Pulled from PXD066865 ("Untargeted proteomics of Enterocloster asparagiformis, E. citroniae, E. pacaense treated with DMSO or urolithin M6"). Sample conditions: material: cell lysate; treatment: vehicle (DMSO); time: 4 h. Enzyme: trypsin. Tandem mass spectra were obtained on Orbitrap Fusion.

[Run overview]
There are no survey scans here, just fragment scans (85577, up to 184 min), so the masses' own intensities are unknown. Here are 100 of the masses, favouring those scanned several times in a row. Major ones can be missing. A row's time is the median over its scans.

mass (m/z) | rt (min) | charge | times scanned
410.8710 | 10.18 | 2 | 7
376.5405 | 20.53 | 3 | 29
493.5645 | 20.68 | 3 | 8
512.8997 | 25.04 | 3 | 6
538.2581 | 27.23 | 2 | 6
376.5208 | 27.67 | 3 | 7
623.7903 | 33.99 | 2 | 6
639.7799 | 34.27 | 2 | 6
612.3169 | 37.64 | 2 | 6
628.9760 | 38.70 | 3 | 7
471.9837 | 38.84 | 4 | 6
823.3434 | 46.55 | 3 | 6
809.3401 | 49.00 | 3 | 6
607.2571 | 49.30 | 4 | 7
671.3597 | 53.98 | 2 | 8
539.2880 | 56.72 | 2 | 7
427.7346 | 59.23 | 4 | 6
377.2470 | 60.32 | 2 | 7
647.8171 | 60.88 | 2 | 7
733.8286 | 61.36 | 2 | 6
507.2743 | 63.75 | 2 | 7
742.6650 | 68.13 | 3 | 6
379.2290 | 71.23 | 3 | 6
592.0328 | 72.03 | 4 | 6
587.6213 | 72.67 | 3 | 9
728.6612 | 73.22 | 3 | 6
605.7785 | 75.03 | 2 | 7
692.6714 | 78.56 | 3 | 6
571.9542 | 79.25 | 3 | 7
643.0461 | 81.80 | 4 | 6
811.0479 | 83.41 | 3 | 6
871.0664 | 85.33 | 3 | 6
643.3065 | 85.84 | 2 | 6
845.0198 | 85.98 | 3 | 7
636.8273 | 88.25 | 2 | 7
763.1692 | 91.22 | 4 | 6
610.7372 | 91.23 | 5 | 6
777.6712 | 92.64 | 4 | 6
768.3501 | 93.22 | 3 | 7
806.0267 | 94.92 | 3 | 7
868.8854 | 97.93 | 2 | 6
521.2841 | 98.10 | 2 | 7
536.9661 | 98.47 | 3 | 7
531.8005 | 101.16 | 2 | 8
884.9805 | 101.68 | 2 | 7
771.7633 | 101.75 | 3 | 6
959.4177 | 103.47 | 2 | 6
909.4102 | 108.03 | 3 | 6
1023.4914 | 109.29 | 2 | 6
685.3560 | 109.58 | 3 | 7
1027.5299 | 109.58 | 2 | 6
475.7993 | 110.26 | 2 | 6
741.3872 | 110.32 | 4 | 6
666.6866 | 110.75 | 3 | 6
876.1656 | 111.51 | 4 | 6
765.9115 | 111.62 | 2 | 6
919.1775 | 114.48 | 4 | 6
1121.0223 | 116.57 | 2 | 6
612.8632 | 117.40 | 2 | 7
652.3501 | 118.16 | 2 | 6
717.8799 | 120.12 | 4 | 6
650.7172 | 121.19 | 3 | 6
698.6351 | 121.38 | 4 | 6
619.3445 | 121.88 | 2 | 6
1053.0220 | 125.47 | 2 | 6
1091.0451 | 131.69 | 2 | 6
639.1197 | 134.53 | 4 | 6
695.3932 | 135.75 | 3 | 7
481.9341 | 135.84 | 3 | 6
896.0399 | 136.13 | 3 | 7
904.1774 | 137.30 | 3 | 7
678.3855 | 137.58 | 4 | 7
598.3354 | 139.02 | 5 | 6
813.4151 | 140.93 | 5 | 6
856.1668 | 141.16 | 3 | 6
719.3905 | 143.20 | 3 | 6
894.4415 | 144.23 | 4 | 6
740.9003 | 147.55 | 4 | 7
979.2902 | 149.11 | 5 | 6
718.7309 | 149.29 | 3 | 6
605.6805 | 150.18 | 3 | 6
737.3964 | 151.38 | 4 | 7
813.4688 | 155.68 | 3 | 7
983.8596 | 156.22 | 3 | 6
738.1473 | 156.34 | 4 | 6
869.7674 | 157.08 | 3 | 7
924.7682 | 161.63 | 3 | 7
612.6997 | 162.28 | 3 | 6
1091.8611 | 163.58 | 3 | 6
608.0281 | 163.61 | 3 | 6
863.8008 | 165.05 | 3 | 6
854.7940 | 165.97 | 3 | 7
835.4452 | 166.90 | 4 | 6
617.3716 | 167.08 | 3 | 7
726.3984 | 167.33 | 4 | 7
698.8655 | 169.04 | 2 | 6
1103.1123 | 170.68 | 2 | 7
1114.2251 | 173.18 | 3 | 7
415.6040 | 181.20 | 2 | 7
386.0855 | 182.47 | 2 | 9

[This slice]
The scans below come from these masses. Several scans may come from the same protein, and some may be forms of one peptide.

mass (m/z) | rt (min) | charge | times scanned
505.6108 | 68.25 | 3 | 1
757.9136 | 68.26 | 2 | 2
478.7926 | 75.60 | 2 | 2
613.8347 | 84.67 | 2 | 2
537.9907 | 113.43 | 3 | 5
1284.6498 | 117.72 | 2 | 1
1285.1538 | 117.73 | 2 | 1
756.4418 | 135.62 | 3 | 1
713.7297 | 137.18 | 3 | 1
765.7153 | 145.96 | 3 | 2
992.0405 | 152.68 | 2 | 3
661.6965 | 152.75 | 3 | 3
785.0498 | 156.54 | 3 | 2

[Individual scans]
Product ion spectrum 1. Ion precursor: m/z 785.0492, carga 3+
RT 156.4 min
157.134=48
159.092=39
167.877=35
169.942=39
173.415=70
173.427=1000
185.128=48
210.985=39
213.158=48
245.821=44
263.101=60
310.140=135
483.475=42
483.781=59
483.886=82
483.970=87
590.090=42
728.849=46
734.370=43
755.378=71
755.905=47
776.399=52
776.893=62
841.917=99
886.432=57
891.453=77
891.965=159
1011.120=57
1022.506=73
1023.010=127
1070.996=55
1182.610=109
Fragment matches: 310.140 (y2), 1023.010 (b16^2+ isotope), 1182.610 (b9), 841.917 (b13^2+), 891.453 (b14^2+), 1022.506 (b16^2+), 776.399 (b12-NH3^2+), 159.092 (W immonium)
Interpretation: RPEEK(+58.01)ELLESWINVFDYQ
Confidence in the match: very low, 35%

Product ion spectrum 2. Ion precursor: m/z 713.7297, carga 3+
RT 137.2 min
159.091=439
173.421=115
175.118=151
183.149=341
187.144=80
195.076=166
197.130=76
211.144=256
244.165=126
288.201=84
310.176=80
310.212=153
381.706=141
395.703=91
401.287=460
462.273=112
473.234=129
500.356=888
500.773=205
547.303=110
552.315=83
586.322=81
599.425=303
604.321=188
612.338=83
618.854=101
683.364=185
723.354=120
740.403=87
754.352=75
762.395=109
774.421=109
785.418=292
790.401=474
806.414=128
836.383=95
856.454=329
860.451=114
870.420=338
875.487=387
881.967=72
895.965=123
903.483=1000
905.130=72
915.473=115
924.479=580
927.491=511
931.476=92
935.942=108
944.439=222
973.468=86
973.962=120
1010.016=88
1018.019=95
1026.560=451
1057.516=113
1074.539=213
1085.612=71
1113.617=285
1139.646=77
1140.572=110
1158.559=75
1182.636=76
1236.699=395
Fragment matches: 903.483 (b7), 927.491 (y8), 790.401 (b6), 1026.560 (y9), 159.091 (W immonium), 1236.699 (y11), 875.487 (a7), 183.149 (internal LP-CO), 856.454 (y7), 785.418 (y6), 1113.617 (b9), 211.144 (internal LP), 500.773 (b8^2+), 604.321 (b5), 310.212 (internal PIV), 473.234 (y3), 547.303 (b4), 618.854 (y11^2+), 395.703 (b6^2+), 586.322 (y4), 310.176 (y2), 1139.646 (y10)
Interpretation: RYVQGWLPIVAAAQLYYK
Confidence in the match: high, 99%
Further peaks fit a co-eluting peptide: TDEEARELLTLFNM(+15.99)PFAK [z=3] - 462.273 (y4), 723.354 (y6), 870.420 (y7), 1057.516 (b9), 1158.559 (b10)

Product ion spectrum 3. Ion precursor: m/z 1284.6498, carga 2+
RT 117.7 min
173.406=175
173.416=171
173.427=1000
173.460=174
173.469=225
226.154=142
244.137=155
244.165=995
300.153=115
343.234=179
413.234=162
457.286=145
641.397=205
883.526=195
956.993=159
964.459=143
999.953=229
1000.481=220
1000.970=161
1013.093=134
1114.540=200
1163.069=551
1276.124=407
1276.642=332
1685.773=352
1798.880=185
Fragment matches: 244.165 (y2), 1163.069 (b21^2+), 1276.124 (p-NH3^2+), 1685.773 (b15), 641.397 (y6), 883.526 (y8), 1798.880 (b16), 343.234 (y3), 413.234 (b4), 956.993 (y17^2+), 964.459 (b17^2+), 226.154 (y2-H2O), 300.153 (b3)
Interpretation: AEVLNEALC[+58.0055]NARVEDIEALNVPK
Confidence in the match: fairly high, 90%

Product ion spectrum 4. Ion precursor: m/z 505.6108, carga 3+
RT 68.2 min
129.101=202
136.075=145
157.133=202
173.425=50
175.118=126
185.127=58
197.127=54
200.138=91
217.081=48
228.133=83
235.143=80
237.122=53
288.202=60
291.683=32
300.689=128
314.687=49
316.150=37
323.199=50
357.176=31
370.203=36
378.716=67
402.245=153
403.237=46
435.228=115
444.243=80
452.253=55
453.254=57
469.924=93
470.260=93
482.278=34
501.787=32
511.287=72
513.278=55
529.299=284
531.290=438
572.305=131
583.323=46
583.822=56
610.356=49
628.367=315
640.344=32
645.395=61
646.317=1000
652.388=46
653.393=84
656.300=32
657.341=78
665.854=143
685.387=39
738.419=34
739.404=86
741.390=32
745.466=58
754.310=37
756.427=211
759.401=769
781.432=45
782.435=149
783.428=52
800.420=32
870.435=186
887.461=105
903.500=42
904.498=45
Fragment matches: 646.317 (y5), 759.401 (y6), 531.290 (y4), 628.367 (b6), 529.299 (b5), 756.427 (b7), 157.133 (a2), 870.435 (y7-NH3), 402.245 (y3), 665.854 (y11^2+), 175.118 (y1), 435.228 (y7-H2O^2+), 887.461 (y7), 470.260 (internal EVQL), 200.138 (internal VQ-CO), 739.404 (b7-NH3), 228.133 (internal VQ), 444.243 (internal KSEV), 657.341 (y11-NH3^2+), 511.287 (b5-H2O), 378.716 (b7^2+), 288.202 (y2), 185.127 (b2), 513.278 (y4-H2O), 610.356 (b6-H2O), 314.687 (b6^2+), 217.081 (internal SE), 316.150 (internal SEV), 370.203 (b7-NH3^2+), 738.419 (b7-H2O), 741.390 (y6-H2O), 357.176 (internal EVQ)
Interpretation: ALKSEVQLDENLR
Confidence in the match: high, 99%

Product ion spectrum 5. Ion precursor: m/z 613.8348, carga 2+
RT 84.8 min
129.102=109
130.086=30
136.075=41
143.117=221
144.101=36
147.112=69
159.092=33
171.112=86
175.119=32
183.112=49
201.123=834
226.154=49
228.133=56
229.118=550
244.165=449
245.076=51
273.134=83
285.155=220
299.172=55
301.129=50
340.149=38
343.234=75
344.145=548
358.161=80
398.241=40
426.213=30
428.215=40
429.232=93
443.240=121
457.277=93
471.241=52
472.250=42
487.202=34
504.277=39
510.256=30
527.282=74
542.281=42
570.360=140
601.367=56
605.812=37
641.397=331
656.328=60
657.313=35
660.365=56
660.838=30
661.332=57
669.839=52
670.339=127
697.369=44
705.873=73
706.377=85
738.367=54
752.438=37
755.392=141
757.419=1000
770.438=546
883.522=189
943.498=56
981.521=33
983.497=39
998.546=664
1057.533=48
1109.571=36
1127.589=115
Compared with scan 3, the neutral mass is about 1341.63 Da lighter. Recurring here: that scan's y2, y3, y6 and y8. Moved by the same mass: that scan's b15 to 344.145 (b3 here).
Fragment matches: 201.123 (a2), 998.546 (y9), 229.118 (b2), 344.145 (b3), 770.438 (y7), 244.165 (y2), 641.397 (y6), 883.522 (y8), 570.360 (y5), 1127.589 (y10), 129.102 (y1-H2O), 457.277 (y4), 358.161 (internal EDI), 343.234 (y3), 147.112 (y1), 228.133 (internal LN), 299.172 (internal ALN), 245.076 (internal ED), 226.154 (y2-H2O), 428.215 (internal EALN), 398.241 (internal ALNV), 983.497 (b9), 340.149 (internal EDI-H2O), 1109.571 (y10-H2O), 657.313 (b6), 487.202 (internal EDIE), 981.521 (y9-NH3), 130.086 (y1-NH3)
Interpretation: VEDIEALNVPK
Confidence in the match: high, 99%

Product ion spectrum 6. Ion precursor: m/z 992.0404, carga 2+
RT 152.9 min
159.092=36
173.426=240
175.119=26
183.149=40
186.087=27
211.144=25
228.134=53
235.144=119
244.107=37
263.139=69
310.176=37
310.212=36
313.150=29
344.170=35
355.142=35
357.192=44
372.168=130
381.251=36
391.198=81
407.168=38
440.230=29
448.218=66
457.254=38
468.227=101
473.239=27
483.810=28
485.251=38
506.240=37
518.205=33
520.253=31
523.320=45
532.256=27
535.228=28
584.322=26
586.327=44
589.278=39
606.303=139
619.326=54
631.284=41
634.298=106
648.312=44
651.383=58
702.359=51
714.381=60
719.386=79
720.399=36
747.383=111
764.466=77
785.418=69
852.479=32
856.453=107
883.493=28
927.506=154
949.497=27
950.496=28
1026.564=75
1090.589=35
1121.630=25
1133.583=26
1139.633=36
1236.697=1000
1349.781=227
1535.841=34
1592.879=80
Relative to scan 2, the neutral mass is about 156.10 Da lighter. The peaks in common include scan 2's y2, y3, y4, y6, y7, y9, y10 and y11. Moved by the same mass: scan 2's b4 to 391.198 (b3 here), b5 to 448.218 (b4 here), b6 to 634.298 (b5 here), b7 to 747.383 (b6 here).
Fragment matches: 1236.697 (y11), 1349.781 (y12), 606.303 (a5), 372.168 (internal QGW), 235.144 (a2), 747.383 (b6), 856.453 (y7), 634.298 (b5), 391.198 (b3), 1592.879 (y14), 719.386 (a6), 1026.564 (y9), 263.139 (b2), 785.418 (y6), 448.218 (b4), 714.381 (y5), 228.134 (internal VQ), 523.320 (internal PIVAAA), 357.192 (internal GWL), 586.327 (y4), 183.149 (internal LP-CO), 485.251 (internal QGWL), 310.176 (y2), 244.107 (internal GW), 159.092 (W immonium), 381.251 (internal PIVA), 310.212 (internal PIV), 1139.633 (y10), 186.087 (internal QG), 473.239 (y3), 211.144 (internal LP)
Interpretation: YVQGWLPIVAAAQLYYK
Confidence in the match: high, 99%

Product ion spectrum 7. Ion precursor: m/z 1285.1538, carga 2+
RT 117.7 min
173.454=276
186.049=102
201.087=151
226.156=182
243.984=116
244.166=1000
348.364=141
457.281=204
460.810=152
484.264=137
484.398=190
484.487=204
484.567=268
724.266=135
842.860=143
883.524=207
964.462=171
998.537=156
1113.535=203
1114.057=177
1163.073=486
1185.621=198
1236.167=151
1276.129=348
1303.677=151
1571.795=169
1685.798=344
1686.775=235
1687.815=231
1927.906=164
Fragment matches: 244.166 (y2), 1163.073 (b21^2+), 1276.129 (p-NH3^2+), 1685.798 (b15), 883.524 (y8), 457.281 (y4), 1113.535 (b20^2+), 226.156 (y2-H2O), 964.462 (b17^2+), 1927.906 (b17), 998.537 (y9), 201.087 (b2)
Interpretation: AEVLNEALC[+58.0055]NARVEDIEALNVPK selected as M+1
Confidence in the match: fairly high, 90%

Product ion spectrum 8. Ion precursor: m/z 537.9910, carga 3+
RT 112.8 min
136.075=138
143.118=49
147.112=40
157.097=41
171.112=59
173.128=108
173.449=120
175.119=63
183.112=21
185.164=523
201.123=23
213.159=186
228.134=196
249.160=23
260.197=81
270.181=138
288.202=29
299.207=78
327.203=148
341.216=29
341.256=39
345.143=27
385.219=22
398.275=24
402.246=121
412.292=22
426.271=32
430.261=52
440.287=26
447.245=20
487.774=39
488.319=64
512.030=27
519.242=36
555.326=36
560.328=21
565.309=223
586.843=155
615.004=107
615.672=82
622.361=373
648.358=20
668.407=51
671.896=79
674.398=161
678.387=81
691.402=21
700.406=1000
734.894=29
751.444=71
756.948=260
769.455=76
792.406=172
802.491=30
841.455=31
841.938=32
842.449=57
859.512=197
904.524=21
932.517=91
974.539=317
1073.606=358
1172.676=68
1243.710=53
Fragment matches: 700.406 (y13^2+), 185.164 (a2), 622.361 (y11^2+), 1073.606 (y9), 974.539 (y8), 756.948 (y14^2+), 859.512 (y7), 228.134 (internal GVA), 213.159 (b2), 674.398 (y5), 586.843 (y10^2+), 327.203 (internal GVAV), 270.181 (b3), 173.128 (internal SI-CO), 671.896 (y12^2+), 1172.676 (y10), 488.319 (y4), 175.119 (y1), 171.112 (internal LG), 1243.710 (y11), 430.261 (y7^2+), 143.118 (internal LG-CO), 157.097 (internal GV), 487.774 (y8^2+), 802.491 (y6), 288.202 (y2), 341.216 (internal LGVA), 440.287 (b5), 201.123 (internal SI), 412.292 (a5), 691.402 (y13-H2O^2+), 183.112 (internal SI-H2O)
Interpretation: VLGVAVVDGKWSIIR
Confidence in the match: high, 99%
Further peaks fit a co-eluting peptide: RVEIGLTYIYGIGR [z=3] - 385.219 (b3), 402.246 (y4), 555.326 (b5), 565.309 (y5), 668.407 (b6), 769.455 (b7), 841.455 (y7), 932.517 (b8)

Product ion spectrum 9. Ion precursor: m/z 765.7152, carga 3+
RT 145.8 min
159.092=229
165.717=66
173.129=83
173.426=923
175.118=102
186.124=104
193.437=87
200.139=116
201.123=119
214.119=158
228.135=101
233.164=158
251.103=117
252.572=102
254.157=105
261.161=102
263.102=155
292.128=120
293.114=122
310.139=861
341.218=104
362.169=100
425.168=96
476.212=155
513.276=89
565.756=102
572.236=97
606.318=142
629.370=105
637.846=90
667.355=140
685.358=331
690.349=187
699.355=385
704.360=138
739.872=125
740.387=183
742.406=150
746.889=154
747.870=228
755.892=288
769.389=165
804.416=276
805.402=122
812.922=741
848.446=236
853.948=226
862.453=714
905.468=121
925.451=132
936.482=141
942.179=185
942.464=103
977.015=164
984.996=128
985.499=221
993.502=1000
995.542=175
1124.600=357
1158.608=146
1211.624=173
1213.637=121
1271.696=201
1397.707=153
Fragment matches: 993.502 (b16^2+), 310.139 (y2), 812.922 (b13^2+), 862.453 (b14^2+), 699.355 (b11^2+), 1124.600 (b9), 755.892 (b12^2+), 804.416 (b13-NH3^2+), 159.092 (W immonium), 853.948 (b14-NH3^2+), 985.499 (b16-NH3^2+ isotope), 690.349 (b11-H2O^2+), 995.542 (b8), 1211.624 (b10), 769.389 (b6), 214.119 (internal NV), 476.212 (internal NVFD), 263.102 (internal FD), 746.889 (b12-H2O^2+), 1397.707 (b11), 606.318 (b10^2+), 984.996 (b16-NH3^2+), 293.114 (y2-NH3), 292.128 (y2-H2O), 200.139 (internal IN-CO), 254.157 (b2), 186.124 (internal NV-CO), 228.135 (internal IN), 362.169 (internal VFD), 572.236 (y4), 425.168 (y3)
Interpretation: RPEEKELLESWINVFDYQ
Confidence in the match: high, 99%

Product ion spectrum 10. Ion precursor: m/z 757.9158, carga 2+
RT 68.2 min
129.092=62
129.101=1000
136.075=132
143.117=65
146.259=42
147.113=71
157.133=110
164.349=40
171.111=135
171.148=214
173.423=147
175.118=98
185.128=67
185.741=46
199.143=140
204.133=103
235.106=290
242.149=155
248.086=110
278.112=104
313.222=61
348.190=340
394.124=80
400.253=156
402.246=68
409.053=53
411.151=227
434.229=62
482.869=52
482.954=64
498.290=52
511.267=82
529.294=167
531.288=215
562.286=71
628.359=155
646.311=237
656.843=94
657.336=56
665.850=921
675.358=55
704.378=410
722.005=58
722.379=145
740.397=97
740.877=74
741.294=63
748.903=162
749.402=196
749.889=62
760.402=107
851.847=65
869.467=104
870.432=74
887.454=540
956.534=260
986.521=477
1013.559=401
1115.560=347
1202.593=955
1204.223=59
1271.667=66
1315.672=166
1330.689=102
Same neutral mass as scan 4, in a different charge state and at about the same time. Recurring here: scan 4's b5, b6, y1, y3, y4, y5, y7 and y11^2+.
Fragment matches: 1202.593 (y10), 665.850 (y11^2+), 887.454 (y7), 986.521 (y8), 1115.560 (y9), 646.311 (y5), 531.288 (y4), 749.402 (p-NH3^2+), 529.294 (b5), 748.903 (p-H2O^2+), 400.253 (b4), 628.359 (b6), 242.149 (internal QL), 157.133 (a2), 1330.689 (y11), 175.118 (y1), 656.843 (y11-H2O^2+), 870.432 (y7-NH3), 402.246 (y3), 185.128 (b2), 313.222 (b3), 657.336 (y11-NH3^2+)
Interpretation: ALKSEVQLDENLR
Confidence in the match: high, 99%

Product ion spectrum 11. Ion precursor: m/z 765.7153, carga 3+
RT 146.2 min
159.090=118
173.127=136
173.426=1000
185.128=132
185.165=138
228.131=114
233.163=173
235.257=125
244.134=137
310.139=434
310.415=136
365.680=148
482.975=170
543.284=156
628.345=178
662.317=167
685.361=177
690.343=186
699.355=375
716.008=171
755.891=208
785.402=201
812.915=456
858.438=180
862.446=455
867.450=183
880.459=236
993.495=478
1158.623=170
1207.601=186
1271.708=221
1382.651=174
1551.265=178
Same precursor as scan 9 and at about the same time. Shared peaks include that scan's b11^2+, b12^2+, b13^2+, b14^2+, b16^2+ and y2.
Fragment matches: 993.495 (b16^2+), 812.915 (b13^2+), 862.446 (b14^2+), 310.139 (y2), 699.355 (b11^2+), 755.891 (b12^2+), 690.343 (b11-H2O^2+), 159.090 (W immonium)
Interpretation: RPEEKELLESWINVFDYQ
Confidence in the match: fairly high, 90%

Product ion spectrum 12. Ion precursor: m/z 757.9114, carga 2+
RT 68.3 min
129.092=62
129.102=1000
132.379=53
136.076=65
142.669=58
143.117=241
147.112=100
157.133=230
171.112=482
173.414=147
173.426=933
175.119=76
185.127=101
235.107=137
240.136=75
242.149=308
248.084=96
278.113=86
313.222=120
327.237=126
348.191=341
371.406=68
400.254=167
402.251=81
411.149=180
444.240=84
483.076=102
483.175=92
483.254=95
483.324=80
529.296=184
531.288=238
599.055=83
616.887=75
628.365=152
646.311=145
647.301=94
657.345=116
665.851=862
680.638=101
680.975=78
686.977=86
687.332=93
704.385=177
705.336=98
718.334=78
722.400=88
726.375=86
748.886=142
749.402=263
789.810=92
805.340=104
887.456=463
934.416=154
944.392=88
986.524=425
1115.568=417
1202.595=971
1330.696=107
The same neutral mass as scan 4, in a different charge state and at about the same time. Shared peaks include that scan's b2, b5, b6, y1, y4, y5, y7 and y11^2+.
Fragment matches: 1202.595 (y10), 665.851 (y11^2+), 887.456 (y7), 986.524 (y8), 1115.568 (y9), 242.149 (internal QL), 749.402 (p-NH3^2+), 531.288 (y4), 157.133 (a2), 529.296 (b5), 400.254 (b4), 628.365 (b6), 646.311 (y5), 313.222 (b3), 1330.696 (y11), 185.127 (b2), 722.400 (y12^2+), 175.119 (y1)
Interpretation: ALKSEVQLDENLR
Confidence in the match: high, 99%

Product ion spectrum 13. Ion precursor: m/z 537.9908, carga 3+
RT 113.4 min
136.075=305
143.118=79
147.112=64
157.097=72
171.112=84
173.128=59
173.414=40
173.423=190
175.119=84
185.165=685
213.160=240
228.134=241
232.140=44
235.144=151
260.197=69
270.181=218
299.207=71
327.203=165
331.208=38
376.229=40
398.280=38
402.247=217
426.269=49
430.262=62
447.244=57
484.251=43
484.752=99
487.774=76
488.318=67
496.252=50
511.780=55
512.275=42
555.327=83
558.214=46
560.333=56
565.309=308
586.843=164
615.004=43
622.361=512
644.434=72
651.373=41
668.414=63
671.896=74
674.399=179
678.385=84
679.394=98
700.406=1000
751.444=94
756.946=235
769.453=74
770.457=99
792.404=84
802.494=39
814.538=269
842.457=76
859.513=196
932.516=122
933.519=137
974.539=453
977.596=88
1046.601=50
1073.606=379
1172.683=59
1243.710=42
Same precursor as scan 8. Shared peaks include that scan's y9, y10, y10^2+, y11, y11^2+, y12^2+, y13^2+ and y14^2+.
Fragment matches: 700.406 (y13^2+), 185.165 (a2), 622.361 (y11^2+), 974.539 (y8), 1073.606 (y9), 228.134 (internal GVA), 213.160 (b2), 756.946 (y14^2+), 270.181 (b3), 859.513 (y7), 674.399 (y5), 327.203 (internal GVAV), 586.843 (y10^2+), 171.112 (internal LG), 175.119 (y1), 143.118 (internal LG-CO), 487.774 (y8^2+), 671.896 (y12^2+), 157.097 (internal GV), 488.318 (y4), 430.262 (y7^2+), 1172.683 (y10), 1243.710 (y11), 802.494 (y6)
Interpretation: VLGVAVVDGKWSIIR
Confidence in the match: high, 99%
Further peaks fit a co-eluting peptide: RVEIGLTYIYGIGR [z=3] - 232.140 (y2), 402.247 (y4), 555.327 (b5), 565.309 (y5), 769.453 (b7), 932.516 (b8)

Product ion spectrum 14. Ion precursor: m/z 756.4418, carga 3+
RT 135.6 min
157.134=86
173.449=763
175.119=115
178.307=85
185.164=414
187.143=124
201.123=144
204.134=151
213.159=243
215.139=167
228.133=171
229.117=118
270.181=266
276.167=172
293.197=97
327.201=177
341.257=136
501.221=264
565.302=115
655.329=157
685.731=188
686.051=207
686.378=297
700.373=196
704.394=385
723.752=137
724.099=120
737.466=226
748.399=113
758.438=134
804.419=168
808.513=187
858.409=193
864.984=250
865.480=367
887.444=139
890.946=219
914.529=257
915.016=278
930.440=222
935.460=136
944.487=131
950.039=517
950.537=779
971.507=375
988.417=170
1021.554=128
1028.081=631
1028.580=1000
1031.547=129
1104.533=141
Compared with scan 8, the neutral mass is about 655.35 Da heavier. The peaks in common include scan 8's b2 and b3. Moved by the same mass, divided by the ion's charge: that scan's y10^2+ to 914.529 (y16^2+ here), y11^2+ to 950.039 (y17^2+ here), y13^2+ to 1028.081 (y19^2+ here).
Fragment matches: 1028.580 (y19^2+ isotope), 950.537 (y17^2+ isotope), 1028.081 (y19^2+), 950.039 (y17^2+), 185.164 (a2), 865.480 (y15^2+ isotope), 270.181 (b3), 914.529 (y16^2+), 864.984 (y15^2+), 213.159 (b2), 327.201 (internal GVAV), 228.133 (internal GVA), 204.134 (y2)
Interpretation: VLGVAVVDGKWSIIRELVEGK
Confidence in the match: fairly high, 90%

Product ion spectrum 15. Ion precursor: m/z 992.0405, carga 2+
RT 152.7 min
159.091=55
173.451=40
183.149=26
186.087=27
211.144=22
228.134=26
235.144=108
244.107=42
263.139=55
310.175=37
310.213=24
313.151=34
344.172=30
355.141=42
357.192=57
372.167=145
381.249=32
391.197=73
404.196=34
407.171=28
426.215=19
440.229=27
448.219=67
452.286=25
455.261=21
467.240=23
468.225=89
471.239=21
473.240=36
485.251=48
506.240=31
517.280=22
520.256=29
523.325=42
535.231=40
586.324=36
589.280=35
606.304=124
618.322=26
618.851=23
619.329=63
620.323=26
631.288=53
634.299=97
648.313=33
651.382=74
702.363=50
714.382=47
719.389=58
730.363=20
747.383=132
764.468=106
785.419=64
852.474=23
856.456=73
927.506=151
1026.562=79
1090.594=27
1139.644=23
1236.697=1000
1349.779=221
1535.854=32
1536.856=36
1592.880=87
The same precursor as scan 6 and at about the same time. Shared peaks include that scan's y5, y6, y7, y9, y10, y11, y12 and y14.
Fragment matches: 1236.697 (y11), 1349.779 (y12), 372.167 (internal QGW), 747.383 (b6), 606.304 (a5), 235.144 (a2), 634.299 (b5), 1592.880 (y14), 1026.562 (y9), 391.197 (b3), 856.456 (y7), 448.219 (b4), 785.419 (y6), 719.389 (a6), 357.192 (internal GWL), 263.139 (b2), 159.091 (W immonium), 485.251 (internal QGWL), 714.382 (y5), 523.325 (internal PIVAAA), 244.107 (internal GW), 310.175 (y2), 1536.856 (y13 isotope), 473.240 (y3), 586.324 (y4), 1535.854 (y13), 381.249 (internal PIVA), 186.087 (internal QG), 183.149 (internal LP-CO), 228.134 (internal VQ), 452.286 (internal PIVAA), 310.213 (internal PIV), 1139.644 (y10), 618.851 (y11^2+), 211.144 (internal LP), 471.239 (internal VQGW), 730.363 (b6-NH3)
Interpretation: YVQGWLPIVAAAQLYYK
Confidence in the match: high, 99%

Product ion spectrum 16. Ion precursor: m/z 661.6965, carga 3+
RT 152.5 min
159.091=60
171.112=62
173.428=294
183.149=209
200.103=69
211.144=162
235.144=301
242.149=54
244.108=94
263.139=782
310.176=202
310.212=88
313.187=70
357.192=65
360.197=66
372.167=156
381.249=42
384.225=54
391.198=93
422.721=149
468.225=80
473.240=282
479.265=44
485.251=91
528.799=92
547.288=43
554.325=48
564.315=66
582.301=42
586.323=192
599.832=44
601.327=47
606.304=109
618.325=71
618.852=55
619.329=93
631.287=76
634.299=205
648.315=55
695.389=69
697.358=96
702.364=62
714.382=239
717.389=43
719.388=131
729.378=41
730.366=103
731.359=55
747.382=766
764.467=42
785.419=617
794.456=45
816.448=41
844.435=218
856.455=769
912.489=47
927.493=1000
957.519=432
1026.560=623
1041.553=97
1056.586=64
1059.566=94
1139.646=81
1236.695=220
Same neutral mass as scan 15, at another charge and at about the same time. Shared peaks include that scan's y4, y5, y6, y7, y9, y10, y11 and y11^2+.
Fragment matches: 927.493 (y8), 263.139 (b2), 856.455 (y7), 747.382 (b6), 1026.560 (y9), 785.419 (y6), 957.519 (b8), 235.144 (a2), 473.240 (y3), 714.382 (y5), 1236.695 (y11), 844.435 (b7), 183.149 (internal LP-CO), 634.299 (b5), 310.176 (y2), 586.323 (y4), 211.144 (internal LP), 372.167 (internal QGW), 719.388 (a6), 606.304 (a5), 697.358 (y5-NH3), 244.108 (internal GW), 391.198 (b3), 485.251 (internal QGWL), 310.212 (internal PIV), 1139.646 (y10), 313.187 (internal AQL), 200.103 (internal AQ), 357.192 (internal GWL), 1056.586 (b9), 171.112 (internal VA), 159.091 (W immonium), 618.852 (y11^2+), 384.225 (internal AAQL), 242.149 (internal QL), 381.249 (internal PIVA), 729.378 (b6-H2O)
Interpretation: YVQGWLPIVAAAQLYYK
Confidence in the match: high, 99%

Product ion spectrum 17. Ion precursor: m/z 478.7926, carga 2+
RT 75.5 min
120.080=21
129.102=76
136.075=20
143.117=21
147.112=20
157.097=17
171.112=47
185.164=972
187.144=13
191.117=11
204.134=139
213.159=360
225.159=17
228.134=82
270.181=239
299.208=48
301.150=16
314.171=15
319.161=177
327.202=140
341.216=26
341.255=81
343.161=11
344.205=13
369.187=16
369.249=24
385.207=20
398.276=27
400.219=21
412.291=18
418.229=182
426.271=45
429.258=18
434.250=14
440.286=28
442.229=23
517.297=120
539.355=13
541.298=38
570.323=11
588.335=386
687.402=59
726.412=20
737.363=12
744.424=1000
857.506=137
Relative to scan 13, this peptide measures about 655.38 Da lighter. Recurring here: that scan's b2 and b3. Moved by the same mass: scan 13's y6 to 147.112 (y1 here), y7 to 204.134 (y2 here), y8 to 319.161 (y3 here), y9 to 418.229 (y4 here), y10 to 517.297 (y5 here).
Fragment matches: 744.424 (y8), 185.164 (a2), 588.335 (y6), 213.159 (b2), 270.181 (b3), 418.229 (y4), 319.161 (y3), 327.202 (internal GVAV), 204.134 (y2), 857.506 (y9), 517.297 (y5), 228.134 (internal GVA), 341.255 (a4), 129.102 (y1-H2O), 687.402 (y7), 171.112 (internal LG), 440.286 (b5), 341.216 (internal LGVA), 369.249 (b4), 143.117 (internal LG-CO), 400.219 (y4-H2O), 147.112 (y1), 385.207 (internal AVVD), 726.412 (y8-H2O), 429.258 (y9^2+), 412.291 (a5), 157.097 (internal GV), 301.150 (y3-H2O), 314.171 (internal VVD), 344.205 (y7^2+), 539.355 (b6), 570.323 (y6-H2O)
Interpretation: VLGVAVVDGK
Confidence in the match: high, 99%

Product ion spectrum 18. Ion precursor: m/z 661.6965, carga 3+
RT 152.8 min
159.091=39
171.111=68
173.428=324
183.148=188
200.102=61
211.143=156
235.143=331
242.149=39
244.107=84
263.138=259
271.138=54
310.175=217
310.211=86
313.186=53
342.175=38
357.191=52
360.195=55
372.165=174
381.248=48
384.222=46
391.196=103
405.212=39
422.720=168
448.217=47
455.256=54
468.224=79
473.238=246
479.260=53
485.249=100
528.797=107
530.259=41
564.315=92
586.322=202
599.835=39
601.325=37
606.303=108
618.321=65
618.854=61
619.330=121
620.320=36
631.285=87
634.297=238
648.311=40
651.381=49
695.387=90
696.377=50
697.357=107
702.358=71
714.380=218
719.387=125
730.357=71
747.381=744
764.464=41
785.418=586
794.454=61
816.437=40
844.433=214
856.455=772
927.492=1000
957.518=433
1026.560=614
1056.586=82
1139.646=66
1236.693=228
The same precursor as scan 16 and at about the same time. The peaks in common include that scan's y5, y6, y7, y8, y9, y10, y11 and y11^2+.
Fragment matches: 927.492 (y8), 856.455 (y7), 747.381 (b6), 1026.560 (y9), 785.418 (y6), 957.518 (b8), 235.143 (a2), 263.138 (b2), 473.238 (y3), 634.297 (b5), 1236.693 (y11), 714.380 (y5), 310.175 (y2), 844.433 (b7), 586.322 (y4), 183.148 (internal LP-CO), 372.165 (internal QGW), 211.143 (internal LP), 719.387 (a6), 606.303 (a5), 697.357 (y5-NH3), 391.196 (b3), 485.249 (internal QGWL), 310.211 (internal PIV), 244.107 (internal GW), 1056.586 (b9), 730.357 (b6-NH3), 171.111 (internal VA), 1139.646 (y10), 200.102 (internal AQ), 618.854 (y11^2+), 271.138 (internal AAQ), 313.186 (internal AQL), 357.191 (internal GWL), 381.248 (internal PIVA), 448.217 (b4), 384.222 (internal AAQL), 816.437 (a7), 405.212 (internal QLY), 242.149 (internal QL), 159.091 (W immonium), 342.175 (internal AAAQ)
Interpretation: YVQGWLPIVAAAQLYYK
Confidence in the match: high, 99%

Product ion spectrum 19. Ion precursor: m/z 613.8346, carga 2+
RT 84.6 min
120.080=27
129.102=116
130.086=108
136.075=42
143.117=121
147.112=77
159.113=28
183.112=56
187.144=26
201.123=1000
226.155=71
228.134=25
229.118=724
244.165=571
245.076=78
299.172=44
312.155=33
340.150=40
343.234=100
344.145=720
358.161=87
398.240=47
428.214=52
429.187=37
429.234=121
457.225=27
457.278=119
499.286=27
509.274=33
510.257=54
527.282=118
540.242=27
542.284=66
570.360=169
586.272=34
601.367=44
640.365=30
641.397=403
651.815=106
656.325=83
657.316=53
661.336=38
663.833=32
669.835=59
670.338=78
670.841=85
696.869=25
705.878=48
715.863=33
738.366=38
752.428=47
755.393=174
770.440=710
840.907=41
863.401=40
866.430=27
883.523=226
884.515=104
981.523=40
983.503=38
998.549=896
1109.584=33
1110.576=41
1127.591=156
Same precursor as scan 5 and at about the same time. Shared peaks include scan 5's y3, y4, y5, y6, y7, y8, y9 and y10.
Fragment matches: 201.123 (a2), 998.549 (y9), 229.118 (b2), 344.145 (b3), 770.440 (y7), 244.165 (y2), 641.397 (y6), 883.523 (y8), 570.360 (y5), 1127.591 (y10), 429.234 (a4), 457.278 (y4), 129.102 (y1-H2O), 130.086 (y1-NH3), 343.234 (y3), 358.161 (internal EDI), 245.076 (internal ED), 147.112 (y1), 226.155 (y2-H2O), 428.214 (internal EALN), 398.240 (internal ALNV), 752.428 (y7-H2O), 299.172 (internal ALN), 1110.576 (y10-NH3), 340.150 (internal EDI-H2O), 981.523 (y9-NH3), 983.503 (b9), 586.272 (b5), 1109.584 (y10-H2O), 866.430 (b8-H2O), 457.225 (b4), 228.134 (internal LN)
Interpretation: VEDIEALNVPK
Confidence in the match: high, 99%

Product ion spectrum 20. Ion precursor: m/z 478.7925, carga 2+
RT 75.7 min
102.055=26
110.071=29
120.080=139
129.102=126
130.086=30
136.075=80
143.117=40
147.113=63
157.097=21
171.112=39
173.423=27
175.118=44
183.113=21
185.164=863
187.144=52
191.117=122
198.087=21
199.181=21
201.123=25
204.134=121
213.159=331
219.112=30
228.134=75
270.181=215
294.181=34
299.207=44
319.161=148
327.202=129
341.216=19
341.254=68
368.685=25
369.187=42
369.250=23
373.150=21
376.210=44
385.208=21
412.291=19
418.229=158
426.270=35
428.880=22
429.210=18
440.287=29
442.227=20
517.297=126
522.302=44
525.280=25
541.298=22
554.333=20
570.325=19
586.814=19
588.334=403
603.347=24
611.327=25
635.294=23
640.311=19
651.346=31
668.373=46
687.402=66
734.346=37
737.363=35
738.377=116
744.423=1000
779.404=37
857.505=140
Same precursor as scan 17 and at about the same time. The peaks in common include that scan's y2, y3, y4, y5, y6, y7, y8 and y9.
Fragment matches: 744.423 (y8), 185.164 (a2), 588.334 (y6), 213.159 (b2), 270.181 (b3), 418.229 (y4), 319.161 (y3), 857.505 (y9), 327.202 (internal GVAV), 517.297 (y5), 129.102 (y1-H2O), 204.134 (y2), 228.134 (internal GVA), 341.254 (a4), 687.402 (y7), 147.113 (y1), 143.117 (internal LG-CO), 171.112 (internal LG), 130.086 (y1-NH3), 440.287 (b5), 369.250 (b4), 157.097 (internal GV), 385.208 (internal AVVD), 570.325 (y6-H2O), 412.291 (a5), 341.216 (internal LGVA)
Interpretation: VLGVAVVDGK
Confidence in the match: high, 99%

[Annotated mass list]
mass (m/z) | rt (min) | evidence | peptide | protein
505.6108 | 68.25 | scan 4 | ALKSEVQLDENLR | Aminoglycoside phosphotransferase family protein (A0ABV1DDW3)
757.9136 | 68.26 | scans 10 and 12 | ALKSEVQLDENLR | Aminoglycoside phosphotransferase family protein (A0ABV1DDW3)
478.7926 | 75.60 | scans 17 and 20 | VLGVAVVDGK | Aminoglycoside phosphotransferase family protein (A0ABV1DDW3)
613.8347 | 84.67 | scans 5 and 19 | VEDIEALNVPK | Aminoglycoside phosphotransferase family protein (A0ABV1DDW3)
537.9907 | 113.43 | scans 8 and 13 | VLGVAVVDGKWSIIR | Aminoglycoside phosphotransferase family protein (A0ABV1DDW3)
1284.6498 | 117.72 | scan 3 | AEVLNEALC[+58.0055]NARVEDIEALNVPK | Aminoglycoside phosphotransferase family protein (A0ABV1DDW3)
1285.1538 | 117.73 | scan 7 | AEVLNEALC[+58.0055]NARVEDIEALNVPK selected as M+1 | Aminoglycoside phosphotransferase family protein (A0ABV1DDW3)
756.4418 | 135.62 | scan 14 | VLGVAVVDGKWSIIRELVEGK | Aminoglycoside phosphotransferase family protein (A0ABV1DDW3)
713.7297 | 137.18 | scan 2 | RYVQGWLPIVAAAQLYYK | Aminoglycoside phosphotransferase family protein (A0ABV1DDW3)
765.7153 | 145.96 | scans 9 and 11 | RPEEKELLESWINVFDYQ | Aminoglycoside phosphotransferase family protein (A0ABV1DDW3)
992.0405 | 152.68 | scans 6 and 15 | YVQGWLPIVAAAQLYYK | Aminoglycoside phosphotransferase family protein (A0ABV1DDW3)
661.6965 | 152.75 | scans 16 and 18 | YVQGWLPIVAAAQLYYK | Aminoglycoside phosphotransferase family protein (A0ABV1DDW3)
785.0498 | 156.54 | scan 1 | RPEEK(+58.01)ELLESWINVFDYQ (only a guess) | Aminoglycoside phosphotransferase family protein (A0ABV1DDW3), if the peptide is right

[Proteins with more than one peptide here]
- Scans 2, 3, 4, 5, 6, 7, 8, 9, 10, 11, 12, 13, 14, 15, 16, 17, 18, 19 and 20: 9 peptides of Aminoglycoside phosphotransferase family protein (WMQ36_26795, A0ABV1DDW3, Enterocloster hominis). These scans cover residues 32-75, 120-132 and 214-249 of its 249 residues. Scan 1 may belong here too.